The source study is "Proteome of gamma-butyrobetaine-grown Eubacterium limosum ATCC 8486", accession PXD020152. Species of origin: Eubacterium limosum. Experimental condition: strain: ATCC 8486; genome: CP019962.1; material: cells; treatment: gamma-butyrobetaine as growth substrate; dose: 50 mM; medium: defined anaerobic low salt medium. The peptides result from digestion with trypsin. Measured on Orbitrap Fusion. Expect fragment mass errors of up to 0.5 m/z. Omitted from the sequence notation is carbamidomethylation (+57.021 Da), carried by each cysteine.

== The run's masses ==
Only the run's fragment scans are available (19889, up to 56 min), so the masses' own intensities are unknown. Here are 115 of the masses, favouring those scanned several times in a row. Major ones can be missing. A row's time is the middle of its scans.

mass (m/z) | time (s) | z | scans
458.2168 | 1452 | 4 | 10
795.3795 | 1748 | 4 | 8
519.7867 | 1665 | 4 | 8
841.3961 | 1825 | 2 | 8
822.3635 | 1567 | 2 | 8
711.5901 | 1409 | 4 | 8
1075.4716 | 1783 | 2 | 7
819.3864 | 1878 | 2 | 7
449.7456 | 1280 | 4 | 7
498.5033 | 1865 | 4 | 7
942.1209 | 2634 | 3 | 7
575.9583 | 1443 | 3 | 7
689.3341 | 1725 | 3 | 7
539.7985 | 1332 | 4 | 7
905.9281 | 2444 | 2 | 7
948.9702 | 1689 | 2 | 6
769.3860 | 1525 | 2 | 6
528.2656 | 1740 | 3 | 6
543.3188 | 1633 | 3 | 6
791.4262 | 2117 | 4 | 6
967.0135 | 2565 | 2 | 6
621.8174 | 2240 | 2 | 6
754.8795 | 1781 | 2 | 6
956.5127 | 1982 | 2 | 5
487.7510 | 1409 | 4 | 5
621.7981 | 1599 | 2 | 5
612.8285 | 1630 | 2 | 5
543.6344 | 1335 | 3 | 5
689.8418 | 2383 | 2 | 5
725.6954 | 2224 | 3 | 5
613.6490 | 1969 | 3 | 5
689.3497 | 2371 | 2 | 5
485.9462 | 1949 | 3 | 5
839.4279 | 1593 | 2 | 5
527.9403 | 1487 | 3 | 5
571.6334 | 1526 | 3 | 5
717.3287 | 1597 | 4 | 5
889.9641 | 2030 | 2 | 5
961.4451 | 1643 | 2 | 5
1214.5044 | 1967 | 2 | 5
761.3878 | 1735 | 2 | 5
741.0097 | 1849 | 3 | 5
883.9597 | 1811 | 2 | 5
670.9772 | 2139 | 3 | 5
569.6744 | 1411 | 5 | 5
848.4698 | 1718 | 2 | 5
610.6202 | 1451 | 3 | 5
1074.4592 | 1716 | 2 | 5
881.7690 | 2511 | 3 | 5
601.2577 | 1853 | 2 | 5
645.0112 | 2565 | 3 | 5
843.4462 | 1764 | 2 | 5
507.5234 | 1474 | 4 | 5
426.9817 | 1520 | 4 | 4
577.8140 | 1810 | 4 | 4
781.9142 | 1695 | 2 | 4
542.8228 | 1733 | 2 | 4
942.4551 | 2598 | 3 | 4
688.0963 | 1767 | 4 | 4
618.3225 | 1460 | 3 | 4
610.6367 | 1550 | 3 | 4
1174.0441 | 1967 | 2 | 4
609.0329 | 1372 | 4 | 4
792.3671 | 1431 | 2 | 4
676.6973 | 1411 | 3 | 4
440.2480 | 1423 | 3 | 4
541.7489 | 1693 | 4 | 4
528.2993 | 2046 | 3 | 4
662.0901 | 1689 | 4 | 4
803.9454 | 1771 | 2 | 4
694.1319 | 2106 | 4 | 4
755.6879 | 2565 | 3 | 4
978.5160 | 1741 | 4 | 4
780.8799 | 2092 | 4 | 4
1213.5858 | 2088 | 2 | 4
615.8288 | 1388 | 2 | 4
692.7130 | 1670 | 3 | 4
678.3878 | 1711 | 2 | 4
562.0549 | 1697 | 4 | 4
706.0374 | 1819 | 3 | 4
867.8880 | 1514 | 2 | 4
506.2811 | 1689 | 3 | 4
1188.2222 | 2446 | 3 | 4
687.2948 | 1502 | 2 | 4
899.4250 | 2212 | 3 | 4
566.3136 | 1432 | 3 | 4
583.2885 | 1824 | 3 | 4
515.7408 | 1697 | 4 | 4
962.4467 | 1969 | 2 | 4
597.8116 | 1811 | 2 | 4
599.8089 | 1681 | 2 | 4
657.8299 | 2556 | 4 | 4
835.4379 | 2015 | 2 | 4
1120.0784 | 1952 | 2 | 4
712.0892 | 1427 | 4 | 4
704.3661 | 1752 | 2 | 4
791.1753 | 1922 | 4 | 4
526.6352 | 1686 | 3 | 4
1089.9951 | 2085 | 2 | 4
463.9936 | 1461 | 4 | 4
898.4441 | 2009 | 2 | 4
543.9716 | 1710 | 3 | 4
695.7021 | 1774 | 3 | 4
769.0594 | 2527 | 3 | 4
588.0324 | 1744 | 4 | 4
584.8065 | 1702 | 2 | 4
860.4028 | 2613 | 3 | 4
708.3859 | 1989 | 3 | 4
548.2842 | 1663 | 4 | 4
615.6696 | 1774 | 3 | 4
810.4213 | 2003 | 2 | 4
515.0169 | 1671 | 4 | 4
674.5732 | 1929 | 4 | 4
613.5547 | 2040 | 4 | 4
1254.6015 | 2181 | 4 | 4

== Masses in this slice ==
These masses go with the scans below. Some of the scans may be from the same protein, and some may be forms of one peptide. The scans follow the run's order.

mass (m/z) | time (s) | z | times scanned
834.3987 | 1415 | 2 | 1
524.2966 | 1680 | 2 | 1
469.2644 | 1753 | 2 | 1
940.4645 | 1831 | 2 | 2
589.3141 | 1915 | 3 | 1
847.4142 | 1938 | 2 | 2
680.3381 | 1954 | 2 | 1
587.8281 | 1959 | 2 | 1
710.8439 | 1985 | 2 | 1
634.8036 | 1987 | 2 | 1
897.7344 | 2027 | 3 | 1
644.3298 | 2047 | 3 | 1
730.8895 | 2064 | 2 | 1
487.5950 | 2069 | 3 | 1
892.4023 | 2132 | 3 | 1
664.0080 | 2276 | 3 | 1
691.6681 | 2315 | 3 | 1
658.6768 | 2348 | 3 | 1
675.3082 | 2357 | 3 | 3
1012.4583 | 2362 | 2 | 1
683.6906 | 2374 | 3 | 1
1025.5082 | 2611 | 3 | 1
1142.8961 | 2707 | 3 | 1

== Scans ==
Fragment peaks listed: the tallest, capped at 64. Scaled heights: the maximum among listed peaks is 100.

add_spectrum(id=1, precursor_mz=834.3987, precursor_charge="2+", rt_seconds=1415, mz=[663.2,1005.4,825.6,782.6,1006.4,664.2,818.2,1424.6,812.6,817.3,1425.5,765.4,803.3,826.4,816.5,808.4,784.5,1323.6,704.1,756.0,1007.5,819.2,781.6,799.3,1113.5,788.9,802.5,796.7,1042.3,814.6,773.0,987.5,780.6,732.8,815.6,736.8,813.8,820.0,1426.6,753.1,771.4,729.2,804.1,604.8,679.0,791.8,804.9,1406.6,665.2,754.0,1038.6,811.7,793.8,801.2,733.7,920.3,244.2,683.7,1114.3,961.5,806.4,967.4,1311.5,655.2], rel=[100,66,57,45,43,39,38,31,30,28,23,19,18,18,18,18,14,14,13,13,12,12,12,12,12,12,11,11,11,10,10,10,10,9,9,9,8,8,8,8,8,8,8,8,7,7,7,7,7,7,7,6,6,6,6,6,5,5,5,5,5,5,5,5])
Sequence: VYREDPCQQFTPK 90%
Source protein: Fructose-1,6-bisphosphatase class 3 (fbp, A0AAC9W1U4)
Peak annotations: y2 (244.2) | b5 (663.2) | b5 iso1 (664.2) | parent-H2O²⁺ (825.6) | b7 (920.3) | y8-H2O (987.5) | y8 (1005.4) | y8 iso1 (1006.4) | b10 (1323.6) | b11-H2O (1406.6) | b11 (1424.6) | b11 iso1 (1425.5)

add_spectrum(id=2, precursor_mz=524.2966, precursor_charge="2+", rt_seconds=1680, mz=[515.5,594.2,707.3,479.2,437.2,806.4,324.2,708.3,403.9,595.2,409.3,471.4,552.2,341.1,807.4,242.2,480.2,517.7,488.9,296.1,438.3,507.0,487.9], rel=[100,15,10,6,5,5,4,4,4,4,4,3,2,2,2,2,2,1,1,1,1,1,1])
Sequence: QLVIDGGFAK 90%
Source protein: Fructose-1,6-bisphosphatase class 3 (fbp, A0AAC9W1U4)
Peak annotations: b3-NH3 (324.2) | b3 (341.1) | y8²⁺ (403.9) | b4-NH3 (437.2) | b4-NH3 iso1 (438.3) | y5 (479.2) | y5 iso1 (480.2) | parent-H2O²⁺ (515.5) | b5-NH3 (552.2) | y6 (594.2) | y6 iso1 (595.2) | y7 (707.3) | y7 iso1 (708.3) | y8 (806.4) | y8 iso1 (807.4)

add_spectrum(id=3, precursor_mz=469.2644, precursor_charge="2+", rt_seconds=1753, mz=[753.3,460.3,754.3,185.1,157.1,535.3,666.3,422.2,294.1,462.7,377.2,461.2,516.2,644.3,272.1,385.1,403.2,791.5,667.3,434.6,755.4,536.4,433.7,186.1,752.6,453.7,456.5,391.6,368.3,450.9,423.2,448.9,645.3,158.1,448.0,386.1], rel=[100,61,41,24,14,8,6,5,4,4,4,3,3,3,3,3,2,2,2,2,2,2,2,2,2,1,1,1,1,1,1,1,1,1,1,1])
Sequence: AISMIQFK 99%
Source protein: Fructose-1,6-bisphosphatase class 3 (fbp, A0AAC9W1U4)
Peak annotations: a2 (157.1) | b2 (185.1) | b3 (272.1) | y2 (294.1) | y6²⁺ (377.2) | b4-H2O (385.1) | b4 (403.2) | y3 (422.2) | y3 iso1 (423.2) | parent-H2O²⁺ (460.3) | b5 (516.2) | y4 (535.3) | y4 iso1 (536.4) | b6 (644.3) | b6 iso1 (645.3) | y5 (666.3) | y5 iso1 (667.3) | y6 (753.3) | y6 iso1 (754.3) | b7 (791.5)

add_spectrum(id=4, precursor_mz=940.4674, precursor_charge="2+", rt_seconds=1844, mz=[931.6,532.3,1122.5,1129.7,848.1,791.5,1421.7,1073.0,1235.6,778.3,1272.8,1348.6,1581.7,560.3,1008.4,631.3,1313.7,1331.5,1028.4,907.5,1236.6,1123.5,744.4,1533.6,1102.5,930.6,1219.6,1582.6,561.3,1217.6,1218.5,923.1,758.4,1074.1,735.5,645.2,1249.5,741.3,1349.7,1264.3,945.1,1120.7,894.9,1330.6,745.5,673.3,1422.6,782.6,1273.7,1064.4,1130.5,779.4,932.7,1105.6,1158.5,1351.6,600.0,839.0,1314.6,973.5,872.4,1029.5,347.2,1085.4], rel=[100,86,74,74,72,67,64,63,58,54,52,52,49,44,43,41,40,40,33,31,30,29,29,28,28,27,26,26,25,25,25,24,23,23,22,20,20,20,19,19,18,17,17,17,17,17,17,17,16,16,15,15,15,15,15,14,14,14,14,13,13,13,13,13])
Sequence: NALCGELNTEFVGQTVK 99%
Source protein: Aspartate--tRNA ligase (aspS, A0AAC9QTV8)
Peak annotations: y3 (347.2) | y5 (532.3) | y6 (631.3) | b6 (645.2) | b7-NH3 (741.3) | b7 (758.4) | y7 (778.3) | y7 iso1 (779.4) | y14²⁺ (791.5) | y15-H2O²⁺ (839.0) | y15²⁺ (848.1) | b8 (872.4) | y8 (907.5) | parent-H2O²⁺ (931.6) | b9 (973.5) | y9 (1008.4) | b10-NH3 (1085.4) | b10 (1102.5) | y10-NH3 (1105.6) | y10 (1122.5) | y10 iso1 (1123.5) | y11-H2O (1217.6) | y11 (1235.6) | y11 iso1 (1236.6) | b11 (1249.5) | b12-H2O (1330.6) | b12 (1348.6) | b12 iso1 (1349.7) | y13 (1421.7) | y13 iso1 (1422.6) | b14 (1533.6) | y14 (1581.7) | y14 iso1 (1582.6)

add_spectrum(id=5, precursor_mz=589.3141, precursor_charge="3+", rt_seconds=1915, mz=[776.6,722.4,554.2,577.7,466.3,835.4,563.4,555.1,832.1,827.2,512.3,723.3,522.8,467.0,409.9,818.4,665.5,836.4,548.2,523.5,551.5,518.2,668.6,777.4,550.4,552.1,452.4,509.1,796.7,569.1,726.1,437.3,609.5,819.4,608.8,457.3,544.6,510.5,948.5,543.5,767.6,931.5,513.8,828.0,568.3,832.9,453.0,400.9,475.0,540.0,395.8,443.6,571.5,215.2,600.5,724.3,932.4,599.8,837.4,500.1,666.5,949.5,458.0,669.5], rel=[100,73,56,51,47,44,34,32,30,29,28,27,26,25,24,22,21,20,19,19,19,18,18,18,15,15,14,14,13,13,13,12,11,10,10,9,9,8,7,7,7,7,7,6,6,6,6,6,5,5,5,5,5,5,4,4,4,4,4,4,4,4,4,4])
Sequence: LTTDHLHIIGDIFDR 99%
Source protein: Fructose-1,6-bisphosphatase class 3 (fbp, A0AAC9W1U4)
Peak annotations: b2 (215.2) | b7²⁺ (409.9) | y3 (437.3) | b8-H2O²⁺ (457.3) | b8²⁺ (466.3) | y8²⁺ (475.0) | y13³⁺ (518.2) | b9²⁺ (522.8) | y9²⁺ (543.5) | y4 (550.4) | b10²⁺ (551.5) | b5 (568.3) | b11²⁺ (608.8) | b12²⁺ or y5 (665.5) | y11²⁺ (668.6) | y6 (722.4) | y6 iso1 (723.3) | y12²⁺ (726.1) | y13²⁺ (776.6) | b14²⁺ (796.7) | b7 (818.4) | b7 iso1 (819.4) | y14²⁺ (827.2) | y7 (835.4) | y7 iso1 (836.4) | y8 (948.5) | y8 iso1 (949.5)

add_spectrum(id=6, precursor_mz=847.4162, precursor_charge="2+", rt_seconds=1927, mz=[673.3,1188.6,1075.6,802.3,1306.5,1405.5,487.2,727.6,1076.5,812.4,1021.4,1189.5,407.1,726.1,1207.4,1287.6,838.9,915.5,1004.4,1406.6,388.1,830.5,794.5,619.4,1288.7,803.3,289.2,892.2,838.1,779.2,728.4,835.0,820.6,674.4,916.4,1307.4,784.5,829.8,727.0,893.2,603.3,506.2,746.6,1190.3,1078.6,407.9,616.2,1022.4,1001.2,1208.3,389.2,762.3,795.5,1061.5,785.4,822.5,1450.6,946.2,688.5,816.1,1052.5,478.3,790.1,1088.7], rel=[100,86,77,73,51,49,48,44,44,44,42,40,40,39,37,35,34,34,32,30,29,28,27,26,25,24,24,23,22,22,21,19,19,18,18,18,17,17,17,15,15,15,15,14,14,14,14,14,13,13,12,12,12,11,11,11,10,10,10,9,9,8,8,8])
Sequence: NEYVLCIEGEVVNR 99%
Source protein: Aspartate--tRNA ligase (aspS, A0AAC9QTV8)
Peak annotations: y2 (289.2) | y3 (388.1) | b3 (407.1) | b3 iso1 (407.9) | y4 (487.2) | b4 (506.2) | y5 (616.2) | b5 (619.4) | y6 (673.3) | y6 iso1 (674.4) | y12²⁺ (726.1) | b6-NH3 (762.3) | b6 (779.2) | y7 (802.3) | y7 iso1 (803.3) | y8 (915.5) | y8 iso1 (916.4) | b8-NH3 (1004.4) | b8 (1021.4) | b8 iso1 (1022.4) | y9 (1075.6) | y9 iso1 (1076.5) | y10 (1188.6) | y10 iso1 (1189.5) | b10 (1207.4) | b10 iso1 (1208.3) | y11 (1287.6) | y11 iso1 (1288.7) | b11 (1306.5) | b11 iso1 (1307.4) | b12 (1405.5) | b12 iso1 (1406.6) | y12 (1450.6)

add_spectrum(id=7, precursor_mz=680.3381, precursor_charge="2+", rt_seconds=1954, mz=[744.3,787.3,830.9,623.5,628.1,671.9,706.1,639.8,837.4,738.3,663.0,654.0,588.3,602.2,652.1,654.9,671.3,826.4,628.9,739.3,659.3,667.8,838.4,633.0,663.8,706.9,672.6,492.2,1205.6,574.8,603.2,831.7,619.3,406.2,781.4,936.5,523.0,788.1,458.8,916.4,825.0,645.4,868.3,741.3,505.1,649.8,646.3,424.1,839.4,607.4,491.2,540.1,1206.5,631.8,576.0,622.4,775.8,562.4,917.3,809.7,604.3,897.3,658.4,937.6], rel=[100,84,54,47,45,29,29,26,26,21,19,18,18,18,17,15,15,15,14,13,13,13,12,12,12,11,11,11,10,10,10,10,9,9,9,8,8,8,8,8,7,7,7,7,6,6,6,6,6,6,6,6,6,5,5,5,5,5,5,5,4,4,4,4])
Sequence: GPGPDVVMDTLMK 99%
Source protein: Fructose-1,6-bisphosphatase class 3 (fbp, A0AAC9W1U4)
Peak annotations: b5-H2O (406.2) | b5 (424.1) | y4 (492.2) | b6-H2O (505.1) | y10²⁺ (574.8) | y5 (607.4) | b7 (622.4) | y12²⁺ (652.1) | parent-H2O²⁺ (671.3) | y6 (738.3) | y6 iso1 (739.3) | y7 (837.4) | y7 iso1 (838.4) | b9 (868.3) | y8 (936.5) | y8 iso1 (937.6) | y11 (1205.6) | y11 iso1 (1206.5)

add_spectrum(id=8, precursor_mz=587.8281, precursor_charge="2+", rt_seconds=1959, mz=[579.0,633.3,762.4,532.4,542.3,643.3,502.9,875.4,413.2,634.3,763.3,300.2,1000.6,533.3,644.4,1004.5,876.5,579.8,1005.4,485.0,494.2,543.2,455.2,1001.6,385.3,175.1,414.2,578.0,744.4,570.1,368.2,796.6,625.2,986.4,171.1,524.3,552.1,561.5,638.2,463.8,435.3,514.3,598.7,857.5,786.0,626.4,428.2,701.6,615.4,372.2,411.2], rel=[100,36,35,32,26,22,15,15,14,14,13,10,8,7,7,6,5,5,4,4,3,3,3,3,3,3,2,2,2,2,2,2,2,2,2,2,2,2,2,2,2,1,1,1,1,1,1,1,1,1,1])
Sequence: GIELETPFIR 99%
Source protein: Aspartate--tRNA ligase (aspS, A0AAC9QTV8)
Peak annotations: y1 (175.1) | b3 (300.2) | a4 (385.3) | b4 (413.2) | b4 iso1 (414.2) | y3 (435.3) | y8²⁺ (502.9) | y4 (532.4) | y4 iso1 (533.3) | b5 (542.3) | b5 iso1 (543.2) | parent-H2O²⁺ (579.0) | y5 (633.3) | y5 iso1 (634.3) | b6 (643.3) | b6 iso1 (644.4) | y6-H2O (744.4) | y6 (762.4) | y6 iso1 (763.3) | y7 (875.4) | y7 iso1 (876.5) | b9 (1000.6) | b9 iso1 (1001.6) | y8 (1004.5) | y8 iso1 (1005.4)

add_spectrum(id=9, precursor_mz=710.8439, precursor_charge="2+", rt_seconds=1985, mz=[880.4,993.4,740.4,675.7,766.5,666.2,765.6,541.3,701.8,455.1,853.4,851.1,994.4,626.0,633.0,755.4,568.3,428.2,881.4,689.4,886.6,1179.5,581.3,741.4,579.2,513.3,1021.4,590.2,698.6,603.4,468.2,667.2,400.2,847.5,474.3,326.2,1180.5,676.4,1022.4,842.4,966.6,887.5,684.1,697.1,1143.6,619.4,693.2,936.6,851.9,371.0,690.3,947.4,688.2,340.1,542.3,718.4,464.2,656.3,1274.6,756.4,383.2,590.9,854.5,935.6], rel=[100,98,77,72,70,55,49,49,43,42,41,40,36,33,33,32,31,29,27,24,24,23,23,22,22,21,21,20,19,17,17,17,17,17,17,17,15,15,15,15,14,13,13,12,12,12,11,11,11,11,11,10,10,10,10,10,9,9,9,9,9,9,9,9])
Sequence: GLAWIDVSDGEMK 99%
Source protein: Aspartate--tRNA ligase (aspS, A0AAC9QTV8)
Peak annotations: y7²⁺ (383.2) | a4 (400.2) | b4 (428.2) | y4 (464.2) | a5 (513.3) | b5 (541.3) | b5 iso1 (542.3) | y5 (579.2) | y10²⁺ (590.2) | y11²⁺ (626.0) | b6 (656.3) | y6 (666.2) | y6 iso1 (667.2) | parent-H2O²⁺ (701.8) | b7 (755.4) | b7 iso1 (756.4) | b8 (842.4) | y8 (880.4) | y8 iso1 (881.4) | y9 (993.4) | y9 iso1 (994.4) | b11 (1143.6) | y10 (1179.5) | y10 iso1 (1180.5) | b12 (1274.6)

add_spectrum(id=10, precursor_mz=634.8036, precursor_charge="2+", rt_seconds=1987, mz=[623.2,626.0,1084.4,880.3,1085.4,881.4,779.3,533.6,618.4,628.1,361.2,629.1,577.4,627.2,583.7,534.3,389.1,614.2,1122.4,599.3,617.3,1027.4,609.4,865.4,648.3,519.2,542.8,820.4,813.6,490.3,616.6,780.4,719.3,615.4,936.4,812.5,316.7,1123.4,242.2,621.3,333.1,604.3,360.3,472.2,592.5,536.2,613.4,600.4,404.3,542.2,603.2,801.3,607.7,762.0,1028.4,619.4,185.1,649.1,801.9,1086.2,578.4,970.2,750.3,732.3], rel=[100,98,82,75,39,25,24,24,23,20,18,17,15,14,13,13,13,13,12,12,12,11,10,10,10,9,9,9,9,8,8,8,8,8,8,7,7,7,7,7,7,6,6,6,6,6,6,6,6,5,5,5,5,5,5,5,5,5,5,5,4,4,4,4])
Sequence: ALGFTMEDAWK 99%
Source protein: Aspartate--tRNA ligase (aspS, A0AAC9QTV8)
Peak annotations: b2 (185.1) | b3 (242.2) | y2 (333.1) | a4 (361.2) | b4 (389.1) | y3 (404.3) | b5-H2O (472.2) | b5 (490.3) | y4 (519.2) | y9²⁺ (542.8) | y10²⁺ (599.3) | b6-H2O (603.2) | b6-NH3 (604.3) | b6 (621.3) | parent-H2O²⁺ (626.0) | y5 (648.3) | y5 iso1 (649.1) | b7-H2O (732.3) | b7 (750.3) | y6 (779.3) | y6 iso1 (780.4) | b8 (865.4) | y7 (880.3) | y7 iso1 (881.4) | b9 (936.4) | y8 (1027.4) | y8 iso1 (1028.4) | y9 (1084.4) | y9 iso1 (1085.4) | b10 (1122.4) | b10 iso1 (1123.4)

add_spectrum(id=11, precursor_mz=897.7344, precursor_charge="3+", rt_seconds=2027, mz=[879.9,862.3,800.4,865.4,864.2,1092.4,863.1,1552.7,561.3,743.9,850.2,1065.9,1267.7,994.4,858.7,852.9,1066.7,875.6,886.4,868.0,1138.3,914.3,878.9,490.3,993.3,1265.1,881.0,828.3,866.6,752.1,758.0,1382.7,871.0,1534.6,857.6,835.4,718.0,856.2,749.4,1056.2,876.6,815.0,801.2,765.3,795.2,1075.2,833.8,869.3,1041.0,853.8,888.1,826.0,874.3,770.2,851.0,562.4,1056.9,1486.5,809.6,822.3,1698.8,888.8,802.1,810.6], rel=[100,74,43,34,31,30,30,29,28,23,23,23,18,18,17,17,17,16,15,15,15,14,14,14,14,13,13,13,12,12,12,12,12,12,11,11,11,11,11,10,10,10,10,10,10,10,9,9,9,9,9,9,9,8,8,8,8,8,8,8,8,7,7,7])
Sequence: AEM(+15.99)AAAPAVETVEAEIVEDDQDDEK 90%
Source protein: DUF4064 domain-containing protein (B2M23_20630, A0AAC9W4L5)
Peak annotations: b5 (490.3) | b6 (561.3) | b6 iso1 (562.4) | b15²⁺ (743.9) | y6 (749.4) | b16²⁺ (800.4) | b9 (828.3) | b17²⁺ (850.2) | y7 (864.2) | y15²⁺ (868.0) | b18²⁺ (914.3) | y8 (993.3) | y19-H2O²⁺ (1056.9) | y19²⁺ (1065.9) | y9 (1092.4) | b15 (1486.5) | y13 (1534.6) | b17 (1698.8)

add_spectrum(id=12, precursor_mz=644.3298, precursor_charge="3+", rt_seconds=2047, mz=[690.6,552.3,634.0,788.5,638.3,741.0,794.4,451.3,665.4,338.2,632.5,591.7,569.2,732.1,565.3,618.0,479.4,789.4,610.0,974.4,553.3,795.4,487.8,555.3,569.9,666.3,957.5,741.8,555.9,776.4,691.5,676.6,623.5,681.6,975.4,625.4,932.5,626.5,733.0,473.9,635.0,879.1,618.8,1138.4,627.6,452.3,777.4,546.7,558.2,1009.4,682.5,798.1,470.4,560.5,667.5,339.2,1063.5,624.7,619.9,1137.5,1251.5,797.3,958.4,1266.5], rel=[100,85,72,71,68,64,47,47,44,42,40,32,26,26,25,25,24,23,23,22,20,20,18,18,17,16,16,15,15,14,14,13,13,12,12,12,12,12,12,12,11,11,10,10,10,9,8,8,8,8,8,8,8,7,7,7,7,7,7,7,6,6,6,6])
Sequence: KGPYLDNWYELTIYR 99%
Source protein: Fructose-1,6-bisphosphatase class 3 (fbp, A0AAC9W1U4)
Peak annotations: y2 (338.2) | y3 (451.3) | y3 iso1 (452.3) | y7-H2O²⁺ (470.4) | y7²⁺ (479.4) | b8²⁺ (487.8) | y4 (552.3) | y4 iso1 (553.3) | b9²⁺ (569.2) | b10²⁺ (634.0) | parent-H2O³⁺ (638.3) | y5 (665.4) | y5 iso1 (666.3) | b11²⁺ (690.6) | b12²⁺ (741.0) | y6-H2O (776.4) | b7 or b13-H2O²⁺ (788.5) | y6 (794.4) | y6 iso1 (795.4) | b13²⁺ (797.3) | b14²⁺ (879.1) | y7 (957.5) | y7 iso1 (958.4) | b8 (974.4) | b8 iso1 (975.4) | b9 (1137.5) | b10 (1266.5)

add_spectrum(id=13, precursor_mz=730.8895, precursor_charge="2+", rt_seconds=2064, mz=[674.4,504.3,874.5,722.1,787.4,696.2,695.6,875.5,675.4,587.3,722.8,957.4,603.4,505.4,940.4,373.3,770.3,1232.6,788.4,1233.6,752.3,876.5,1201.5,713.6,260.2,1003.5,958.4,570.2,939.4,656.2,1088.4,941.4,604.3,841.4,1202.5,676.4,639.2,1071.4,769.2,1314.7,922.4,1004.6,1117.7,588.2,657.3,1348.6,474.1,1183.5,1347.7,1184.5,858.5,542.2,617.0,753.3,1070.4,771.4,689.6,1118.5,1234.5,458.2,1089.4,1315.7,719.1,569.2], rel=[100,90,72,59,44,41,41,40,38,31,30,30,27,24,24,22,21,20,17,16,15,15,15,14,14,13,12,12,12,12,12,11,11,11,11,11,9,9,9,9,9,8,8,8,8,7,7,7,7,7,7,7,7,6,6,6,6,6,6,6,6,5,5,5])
Sequence: IDDNESIAVMILK 99%
Source protein: Fructose-1,6-bisphosphatase class 3 (fbp, A0AAC9W1U4)
Peak annotations: y2 (260.2) | y3 (373.3) | b4 (458.2) | y4 (504.3) | y4 iso1 (505.4) | b5-H2O (569.2) | b5-NH3 (570.2) | b5 (587.3) | b5 iso1 (588.2) | y5 (603.4) | y5 iso1 (604.3) | y11²⁺ (617.0) | b6-H2O (656.2) | y6 (674.4) | y6 iso1 (675.4) | parent-H2O²⁺ (722.1) | parent-NH3²⁺ (722.8) | b7-H2O (769.2) | b7-NH3 (770.3) | b7-NH3 iso1 (771.4) | y7 (787.4) | y7 iso1 (788.4) | b8-NH3 (841.4) | b8 (858.5) | y8 (874.5) | y8 iso1 (875.5) | b9-H2O (939.4) | b9-NH3 (940.4) | b9-NH3 iso1 (941.4) | b9 (957.4) | b9 iso1 (958.4) | y9 (1003.5) | y9 iso1 (1004.6) | b10-H2O (1070.4) | b10-NH3 (1071.4) | b10 (1088.4) | b10 iso1 (1089.4) | y10 (1117.7) | y10 iso1 (1118.5) | b11-H2O (1183.5) | b11 (1201.5) | b11 iso1 (1202.5) | y11 (1232.6) | y11 iso1 (1233.6) | b12 (1314.7) | b12 iso1 (1315.7) | y12 (1347.7) | y12 iso1 (1348.6)

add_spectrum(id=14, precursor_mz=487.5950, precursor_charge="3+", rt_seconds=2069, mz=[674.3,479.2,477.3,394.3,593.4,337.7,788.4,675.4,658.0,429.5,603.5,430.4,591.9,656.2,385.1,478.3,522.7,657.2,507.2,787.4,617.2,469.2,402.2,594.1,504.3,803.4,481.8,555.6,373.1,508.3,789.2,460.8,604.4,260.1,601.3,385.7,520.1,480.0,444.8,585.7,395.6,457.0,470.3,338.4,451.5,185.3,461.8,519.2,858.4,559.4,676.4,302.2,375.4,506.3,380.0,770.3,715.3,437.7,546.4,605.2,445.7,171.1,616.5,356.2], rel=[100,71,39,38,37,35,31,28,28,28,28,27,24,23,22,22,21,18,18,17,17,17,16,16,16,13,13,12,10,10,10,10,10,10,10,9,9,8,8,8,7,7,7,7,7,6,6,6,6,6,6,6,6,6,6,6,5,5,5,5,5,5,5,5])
The same neutral mass as scan 13, in a different charge state and at about the same time. The peaks in common include scan 13's b8, y2, y3, y4, y5 and y11²⁺.
Sequence: IDDNESIAVMILK 99%
Source protein: Fructose-1,6-bisphosphatase class 3 (fbp, A0AAC9W1U4)
Peak annotations: y2 (260.1) | y5²⁺ (302.2) | y6²⁺ or b6²⁺ (337.7) | y3-NH3 (356.2) | y3 (373.1) | b7²⁺ or y7²⁺ (394.3) | y8²⁺ (437.7) | b9²⁺ (479.2) | parent-H2O³⁺ (481.8) | y4 (504.3) | b11²⁺ (601.3) | y5 (603.5) | y5 iso1 (604.4) | y11²⁺ (617.2) | b6-H2O (656.2) | b12²⁺ (658.0) | b7 or y7 (787.4) | b8 (858.4)

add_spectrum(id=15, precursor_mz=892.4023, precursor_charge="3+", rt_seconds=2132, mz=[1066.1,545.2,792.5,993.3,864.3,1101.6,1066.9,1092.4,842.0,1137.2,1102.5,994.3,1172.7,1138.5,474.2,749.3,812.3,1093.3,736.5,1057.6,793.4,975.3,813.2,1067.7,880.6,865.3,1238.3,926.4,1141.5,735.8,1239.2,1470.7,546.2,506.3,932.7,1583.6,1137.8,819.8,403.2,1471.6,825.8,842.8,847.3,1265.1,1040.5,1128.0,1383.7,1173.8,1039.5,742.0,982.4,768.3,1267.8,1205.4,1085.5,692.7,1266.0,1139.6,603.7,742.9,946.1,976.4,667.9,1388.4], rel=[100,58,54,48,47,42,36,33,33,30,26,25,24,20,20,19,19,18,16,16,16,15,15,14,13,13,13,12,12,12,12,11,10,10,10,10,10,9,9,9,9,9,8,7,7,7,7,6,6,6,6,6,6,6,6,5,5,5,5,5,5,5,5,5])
Compared with scan 11, the neutral mass is about 16.00 Da lighter. Recurring here: scan 11's y6, y7, y8, y9 and y19²⁺. Moved by the same mass, divided by the ion's charge: scan 11's b5 to 474.2, b6 to 545.2, b9 to 812.3, b15 to 1470.7, b15²⁺ to 735.8.
Sequence: AEMAAAPAVETVEAEIVEDDQDDEK 99%
Source protein: DUF4064 domain-containing protein (B2M23_20630, A0AAC9W4L5)
Peak annotations: b4 (403.2) | b5 (474.2) | y4 (506.3) | b6 (545.2) | b6 iso1 (546.2) | y10²⁺ (603.7) | y11²⁺ (667.9) | b15²⁺ (735.8) | y6 (749.3) | y13²⁺ (768.3) | b16²⁺ (792.5) | b9 (812.3) | b17²⁺ (842.0) | y7-NH3 (847.3) | y7 (864.3) | y7 iso1 (865.3) | y16²⁺ (932.7) | y8-H2O (975.3) | y8-H2O iso1 (976.4) | y17²⁺ (982.4) | y8 (993.3) | y8 iso1 (994.3) | y19²⁺ (1066.1) | b21²⁺ (1085.5) | y9 (1092.4) | y9 iso1 (1093.3) | y20²⁺ (1101.6) | y21-H2O²⁺ (1128.0) | y21²⁺ (1137.2) | b12 (1141.5) | y22²⁺ (1172.7) | y10 (1205.4) | y23²⁺ (1238.3) | b24²⁺ (1265.1) | b15 (1470.7) | b15 iso1 (1471.6) | b16 (1583.6)

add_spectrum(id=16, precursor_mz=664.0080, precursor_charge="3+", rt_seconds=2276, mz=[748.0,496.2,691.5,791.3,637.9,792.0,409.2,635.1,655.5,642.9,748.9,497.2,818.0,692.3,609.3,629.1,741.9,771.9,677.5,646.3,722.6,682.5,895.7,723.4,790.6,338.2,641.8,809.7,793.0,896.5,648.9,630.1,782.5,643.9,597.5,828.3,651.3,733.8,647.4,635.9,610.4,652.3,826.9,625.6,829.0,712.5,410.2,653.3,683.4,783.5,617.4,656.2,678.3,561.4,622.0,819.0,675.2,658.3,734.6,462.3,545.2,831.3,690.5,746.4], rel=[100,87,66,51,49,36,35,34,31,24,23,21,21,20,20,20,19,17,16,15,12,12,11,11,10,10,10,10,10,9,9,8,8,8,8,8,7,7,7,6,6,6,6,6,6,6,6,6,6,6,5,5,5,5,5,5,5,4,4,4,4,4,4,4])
Sequence: SIQAQVHDLEM(+15.99)LISAYR 99%
Source protein: Fructose-1,6-bisphosphatase class 3 (fbp, A0AAC9W1U4)
Peak annotations: y2 (338.2) | y3 (409.2) | y3 iso1 (410.2) | y4 (496.2) | y4 iso1 (497.2) | b10²⁺ (561.4) | y15³⁺ (597.5) | y5 (609.3) | b11²⁺ or y16³⁺ (635.1) | y11²⁺ or b12-H2O²⁺ (682.5) | b12²⁺ (691.5) | b7-H2O (746.4) | b13²⁺ (748.0) | b14-H2O²⁺ (782.5) | b14²⁺ (791.3) | b15-H2O²⁺ (818.0) | b15²⁺ (826.9) | y15²⁺ (895.7)

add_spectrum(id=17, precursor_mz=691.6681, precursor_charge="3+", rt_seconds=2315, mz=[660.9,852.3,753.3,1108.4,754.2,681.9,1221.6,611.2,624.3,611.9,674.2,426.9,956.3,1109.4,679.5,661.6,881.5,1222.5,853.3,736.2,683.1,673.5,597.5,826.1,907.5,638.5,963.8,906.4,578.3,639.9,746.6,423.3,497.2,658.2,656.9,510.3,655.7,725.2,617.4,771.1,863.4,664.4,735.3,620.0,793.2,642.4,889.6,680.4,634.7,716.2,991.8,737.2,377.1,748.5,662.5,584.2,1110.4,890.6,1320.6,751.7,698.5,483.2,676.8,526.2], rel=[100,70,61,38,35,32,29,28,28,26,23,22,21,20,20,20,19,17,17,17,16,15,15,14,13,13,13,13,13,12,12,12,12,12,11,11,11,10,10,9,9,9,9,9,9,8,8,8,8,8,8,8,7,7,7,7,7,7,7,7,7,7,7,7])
Sequence: FGMELTNISDIVENSEFK 99%
Source protein: Aspartate--tRNA ligase (aspS, A0AAC9QTV8)
Peak annotations: y6²⁺ (377.1) | y3 (423.3) | y7²⁺ (426.9) | y8²⁺ (483.2) | b9²⁺ (497.2) | y4 (510.3) | b5 (578.3) | y10²⁺ (584.2) | b11²⁺ (611.2) | y5 (624.3) | b12²⁺ (660.9) | b13-H2O²⁺ (716.2) | y6-H2O (735.3) | y13²⁺ (748.5) | y6 (753.3) | y6 iso1 (754.2) | b7 (793.2) | b15²⁺ (826.1) | y7 (852.3) | y7 iso1 (853.3) | b16-H2O²⁺ (881.5) | b8 (906.4) | y17²⁺ or b17²⁺ (963.8) | b10 (1108.4) | b10 iso1 (1109.4) | b11 (1221.6) | b11 iso1 (1222.5) | b12 (1320.6)

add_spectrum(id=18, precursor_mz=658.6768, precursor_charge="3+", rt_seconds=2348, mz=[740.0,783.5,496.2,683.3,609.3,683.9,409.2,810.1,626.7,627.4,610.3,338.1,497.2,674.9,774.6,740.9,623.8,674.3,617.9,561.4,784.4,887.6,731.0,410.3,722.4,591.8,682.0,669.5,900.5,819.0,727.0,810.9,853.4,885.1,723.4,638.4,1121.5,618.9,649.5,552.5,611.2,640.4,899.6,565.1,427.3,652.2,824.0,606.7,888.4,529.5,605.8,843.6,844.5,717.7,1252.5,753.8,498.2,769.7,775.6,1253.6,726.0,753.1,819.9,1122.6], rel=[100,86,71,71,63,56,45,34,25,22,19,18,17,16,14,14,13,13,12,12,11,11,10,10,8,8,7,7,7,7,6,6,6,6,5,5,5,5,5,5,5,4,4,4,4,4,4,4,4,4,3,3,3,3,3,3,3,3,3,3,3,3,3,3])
Relative to scan 16, this peptide measures about 15.99 Da lighter. Recurring here: scan 16's b10²⁺, y2, y3, y4 and y5. Shifted by that mass, divided by the ion's charge: scan 16's b12²⁺ to 683.3, b13²⁺ to 740.0, b14²⁺ to 783.5, b15²⁺ to 819.0, y15²⁺ to 887.6.
Sequence: SIQAQVHDLEMLISAYR 99%
Source protein: Fructose-1,6-bisphosphatase class 3 (fbp, A0AAC9W1U4)
Peak annotations: y2 (338.1) | y3 (409.2) | y3 iso1 (410.3) | y7²⁺ (427.3) | y4 (496.2) | y4 iso1 (497.2) | b10²⁺ (561.4) | y10²⁺ (605.8) | y5 (609.3) | b11-H2O²⁺ (617.9) | b11²⁺ (626.7) | b6 (627.4) | y11²⁺ or b12-H2O²⁺ (674.3) | b12²⁺ (683.3) | y6 (722.4) | b13-H2O²⁺ (731.0) | b13²⁺ (740.0) | b14-H2O²⁺ (774.6) | b14²⁺ (783.5) | b15-H2O²⁺ (810.1) | b15²⁺ (819.0) | y7 (853.4) | y15²⁺ (887.6) | b16²⁺ (900.5) | b10 (1121.5) | b10 iso1 (1122.6) | b11 (1252.5) | b11 iso1 (1253.6)

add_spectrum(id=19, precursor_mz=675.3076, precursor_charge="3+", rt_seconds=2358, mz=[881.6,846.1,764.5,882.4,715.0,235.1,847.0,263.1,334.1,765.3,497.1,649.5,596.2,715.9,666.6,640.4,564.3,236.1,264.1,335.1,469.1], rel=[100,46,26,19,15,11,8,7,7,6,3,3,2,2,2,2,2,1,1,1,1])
Sequence: DFAYVMEELLQEDEHR 90%
Source protein: Fructose-1,6-bisphosphatase class 3 (fbp, A0AAC9W1U4)
Peak annotations: a2 (235.1) | b2 (263.1) | b3 (334.1) | b4 (497.1) | b5 (596.2) | y10²⁺ (649.5) | y11²⁺ (715.0) | y12²⁺ (764.5) | y13²⁺ (846.1) | y14²⁺ (881.6)

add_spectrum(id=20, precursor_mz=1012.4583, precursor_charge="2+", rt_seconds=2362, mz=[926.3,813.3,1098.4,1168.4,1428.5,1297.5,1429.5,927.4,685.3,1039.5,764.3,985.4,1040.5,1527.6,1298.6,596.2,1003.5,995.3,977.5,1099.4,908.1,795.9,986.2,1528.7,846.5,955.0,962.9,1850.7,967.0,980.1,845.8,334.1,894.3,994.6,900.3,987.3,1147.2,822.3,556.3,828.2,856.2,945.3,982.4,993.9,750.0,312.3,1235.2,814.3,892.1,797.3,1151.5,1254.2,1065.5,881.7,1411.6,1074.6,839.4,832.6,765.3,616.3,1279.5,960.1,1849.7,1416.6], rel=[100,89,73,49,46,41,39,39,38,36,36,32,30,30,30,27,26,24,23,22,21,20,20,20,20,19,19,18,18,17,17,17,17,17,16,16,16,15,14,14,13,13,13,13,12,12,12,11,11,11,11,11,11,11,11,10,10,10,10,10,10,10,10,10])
The same neutral mass as scan 19, in a different charge state and at about the same time. Recurring here: that scan's b3, b5, y12²⁺ and y13²⁺.
Sequence: DFAYVMEELLQEDEHR 99%
Source protein: Fructose-1,6-bisphosphatase class 3 (fbp, A0AAC9W1U4)
Peak annotations: y2 (312.3) | b3 (334.1) | y4 (556.3) | b5 (596.2) | y5 (685.3) | y12²⁺ (764.3) | y6 (813.3) | y6 iso1 (814.3) | y13²⁺ (845.8) | b7 (856.2) | y7 (926.3) | y7 iso1 (927.4) | y15²⁺ (955.0) | b8 (985.4) | b8 iso1 (986.2) | parent-H2O²⁺ (1003.5) | y8 (1039.5) | y8 iso1 (1040.5) | b9 (1098.4) | b9 iso1 (1099.4) | y9-NH3 (1151.5) | y9 (1168.4) | y10 (1297.5) | y10 iso1 (1298.6) | y11-NH3 (1411.6) | y11 (1428.5) | y11 iso1 (1429.5) | y12 (1527.6) | y12 iso1 (1528.7) | b15 (1849.7)

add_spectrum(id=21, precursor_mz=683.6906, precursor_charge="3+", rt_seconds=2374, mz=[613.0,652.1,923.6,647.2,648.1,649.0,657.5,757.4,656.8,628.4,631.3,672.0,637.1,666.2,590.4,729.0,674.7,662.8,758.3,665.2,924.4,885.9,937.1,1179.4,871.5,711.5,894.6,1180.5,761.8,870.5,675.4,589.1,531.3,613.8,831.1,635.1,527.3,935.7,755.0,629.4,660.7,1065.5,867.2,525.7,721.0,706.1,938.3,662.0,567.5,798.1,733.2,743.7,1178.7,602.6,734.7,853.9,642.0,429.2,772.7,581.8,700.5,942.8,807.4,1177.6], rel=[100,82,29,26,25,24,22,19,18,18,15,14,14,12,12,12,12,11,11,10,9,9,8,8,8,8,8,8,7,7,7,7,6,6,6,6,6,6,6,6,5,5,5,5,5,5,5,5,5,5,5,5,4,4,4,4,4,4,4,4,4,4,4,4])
Sequence: NFLNDEGFLEIETPILGK 90%
Source protein: Aspartate--tRNA ligase (aspS, A0AAC9QTV8)
Peak annotations: b9²⁺ (525.7) | y5 (527.3) | b10²⁺ (590.4) | y6 (628.4) | y6 iso1 (629.4) | b11²⁺ (647.2) | b12²⁺ (711.5) | b6 (733.2) | y7 (757.4) | y7 iso1 (758.3) | b13²⁺ (761.8) | y8 (870.5) | y16²⁺ (894.6) | b16²⁺ (923.6) | b10 (1179.4) | b10 iso1 (1180.5)

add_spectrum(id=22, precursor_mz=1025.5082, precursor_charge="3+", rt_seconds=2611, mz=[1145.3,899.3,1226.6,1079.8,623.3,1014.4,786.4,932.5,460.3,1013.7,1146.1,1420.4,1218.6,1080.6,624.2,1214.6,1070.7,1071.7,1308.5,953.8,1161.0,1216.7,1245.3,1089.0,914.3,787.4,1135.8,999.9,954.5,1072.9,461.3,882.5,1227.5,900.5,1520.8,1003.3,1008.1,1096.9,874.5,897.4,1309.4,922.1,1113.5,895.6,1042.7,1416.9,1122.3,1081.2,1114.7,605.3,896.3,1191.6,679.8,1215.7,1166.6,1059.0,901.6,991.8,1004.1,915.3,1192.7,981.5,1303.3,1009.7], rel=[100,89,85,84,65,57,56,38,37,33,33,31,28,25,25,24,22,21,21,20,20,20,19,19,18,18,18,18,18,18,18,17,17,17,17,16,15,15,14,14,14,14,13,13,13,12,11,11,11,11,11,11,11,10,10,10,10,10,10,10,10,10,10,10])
Sequence: VMDELGSTVSLEDLEELTTLIYYPSEK 90%
Source protein: Fructose-1,6-bisphosphatase class 3 (fbp, A0AAC9W1U4)
Peak annotations: y4 (460.3) | y5-H2O (605.3) | y5 (623.3) | y5 iso1 (624.2) | b13-H2O²⁺ (679.8) | y6 (786.4) | y6 iso1 (787.4) | b16²⁺ (874.5) | y7-NH3 (882.5) | y7 (899.3) | y7 iso1 (900.5) | b9-H2O (914.3) | b9-H2O iso1 (915.3) | b17-H2O²⁺ (922.1) | b9 (932.5) | b18²⁺ (981.5) | b20-H2O²⁺ (1079.8) | y9 (1113.5) | y9 iso1 (1114.7) | b21²⁺ (1145.3) | y10 (1214.6) | b22²⁺ (1226.6)

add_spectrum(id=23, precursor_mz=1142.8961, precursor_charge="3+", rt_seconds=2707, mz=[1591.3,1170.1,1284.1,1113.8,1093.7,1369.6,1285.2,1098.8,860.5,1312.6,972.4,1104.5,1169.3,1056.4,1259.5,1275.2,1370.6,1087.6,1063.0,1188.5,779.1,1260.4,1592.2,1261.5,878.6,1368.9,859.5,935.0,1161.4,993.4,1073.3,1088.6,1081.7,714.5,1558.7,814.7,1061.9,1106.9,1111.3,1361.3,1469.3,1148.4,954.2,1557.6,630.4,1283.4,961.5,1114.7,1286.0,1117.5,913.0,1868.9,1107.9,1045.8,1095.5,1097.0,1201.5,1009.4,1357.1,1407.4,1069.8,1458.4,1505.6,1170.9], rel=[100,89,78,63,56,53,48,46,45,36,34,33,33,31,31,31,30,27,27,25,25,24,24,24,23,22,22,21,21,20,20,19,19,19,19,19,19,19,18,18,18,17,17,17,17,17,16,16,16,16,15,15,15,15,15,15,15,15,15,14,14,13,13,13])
Sequence: TQN(+0.98)HSCLMTDAPAEAQLDQLIDLGISIDEIL at M+1 35% or TQNHSCLMTDAPAEAQLDQ(+0.98)LIDLGISIDEIL at M+1 30% or TQNHSCLMTDAPAEAQ(+0.98)LDQLIDLGISIDEIL at M+1 10% or TQ(+0.98)NHSCLMTDAPAEAQLDQLIDLGISIDEIL at M+1 10% or anything else 15%
Source protein: Aspartate--tRNA ligase (aspS, A0AAC9QTV8), if the peptide is right
Peak annotations under the best match: b15²⁺ (814.7) | y8 (859.5) | y9 (972.4) | y10 (1087.6) | y10 iso1 (1088.6) | b20-H2O²⁺ (1104.5) | b20²⁺ (1113.8) | b21²⁺ (1170.1) | b23-H2O²⁺ (1275.2) | b23²⁺ (1284.1) | b24²⁺ (1312.6) | b25²⁺ (1369.6) | b27²⁺ (1469.3) | b14 (1557.6) | b14 iso1 (1558.7) | b29²⁺ (1591.3) | y17 (1868.9)

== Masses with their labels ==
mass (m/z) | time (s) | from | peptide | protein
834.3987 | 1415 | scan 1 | VYREDPCQQFTPK | fbp
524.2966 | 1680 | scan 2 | QLVIDGGFAK | fbp
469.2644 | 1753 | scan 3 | AISMIQFK | fbp
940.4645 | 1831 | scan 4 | NALCGELNTEFVGQTVK | aspS
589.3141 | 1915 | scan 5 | LTTDHLHIIGDIFDR | fbp
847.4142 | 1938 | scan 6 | NEYVLCIEGEVVNR | aspS
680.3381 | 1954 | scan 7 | GPGPDVVMDTLMK | fbp
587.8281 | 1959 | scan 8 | GIELETPFIR | aspS
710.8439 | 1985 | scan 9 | GLAWIDVSDGEMK | aspS
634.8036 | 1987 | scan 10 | ALGFTMEDAWK | aspS
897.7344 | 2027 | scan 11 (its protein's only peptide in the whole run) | AEM(+15.99)AAAPAVETVEAEIVEDDQDDEK | DUF4064 domain-containing protein (A0AAC9W4L5) (rests on one peptide)
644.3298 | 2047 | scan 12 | KGPYLDNWYELTIYR | fbp
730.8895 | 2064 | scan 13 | IDDNESIAVMILK | fbp
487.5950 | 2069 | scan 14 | IDDNESIAVMILK | fbp
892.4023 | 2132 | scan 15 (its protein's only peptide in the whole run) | AEMAAAPAVETVEAEIVEDDQDDEK | DUF4064 domain-containing protein (A0AAC9W4L5) (rests on one peptide)
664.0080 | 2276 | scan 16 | SIQAQVHDLEM(+15.99)LISAYR | fbp
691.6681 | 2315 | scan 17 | FGMELTNISDIVENSEFK | aspS
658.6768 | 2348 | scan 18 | SIQAQVHDLEMLISAYR | fbp
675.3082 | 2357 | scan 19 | DFAYVMEELLQEDEHR | fbp
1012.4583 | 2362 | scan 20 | DFAYVMEELLQEDEHR | fbp
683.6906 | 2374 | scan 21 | NFLNDEGFLEIETPILGK | aspS
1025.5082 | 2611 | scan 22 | VMDELGSTVSLEDLEELTTLIYYPSEK | fbp
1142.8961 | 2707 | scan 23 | TQN(+0.98)HSCLMTDAPAEAQLDQLIDLGISIDEIL at M+1 (only a guess) | aspS, if the peptide is right

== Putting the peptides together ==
- Scans 1, 2, 3, 5, 7, 12, 13, 14, 16, 18, 19, 20 and 22: 10 peptides of Fructose-1,6-bisphosphatase class 3 (fbp, A0AAC9W1U4). These scans cover residues 75-101, 110-124, 148-163, 197-224, 284-296, 317-324, 518-530, 563-572 and 637-653 of its 662 residues.
- Scans 4, 6, 8, 9, 10, 17 and 21: 7 peptides of Aspartate--tRNA ligase (aspS, A0AAC9QTV8). These scans cover residues 7-23, 70-83, 157-174, 268-277, 296-313, 356-368 and 506-516 of its 591 residues. Scan 23 may belong here too.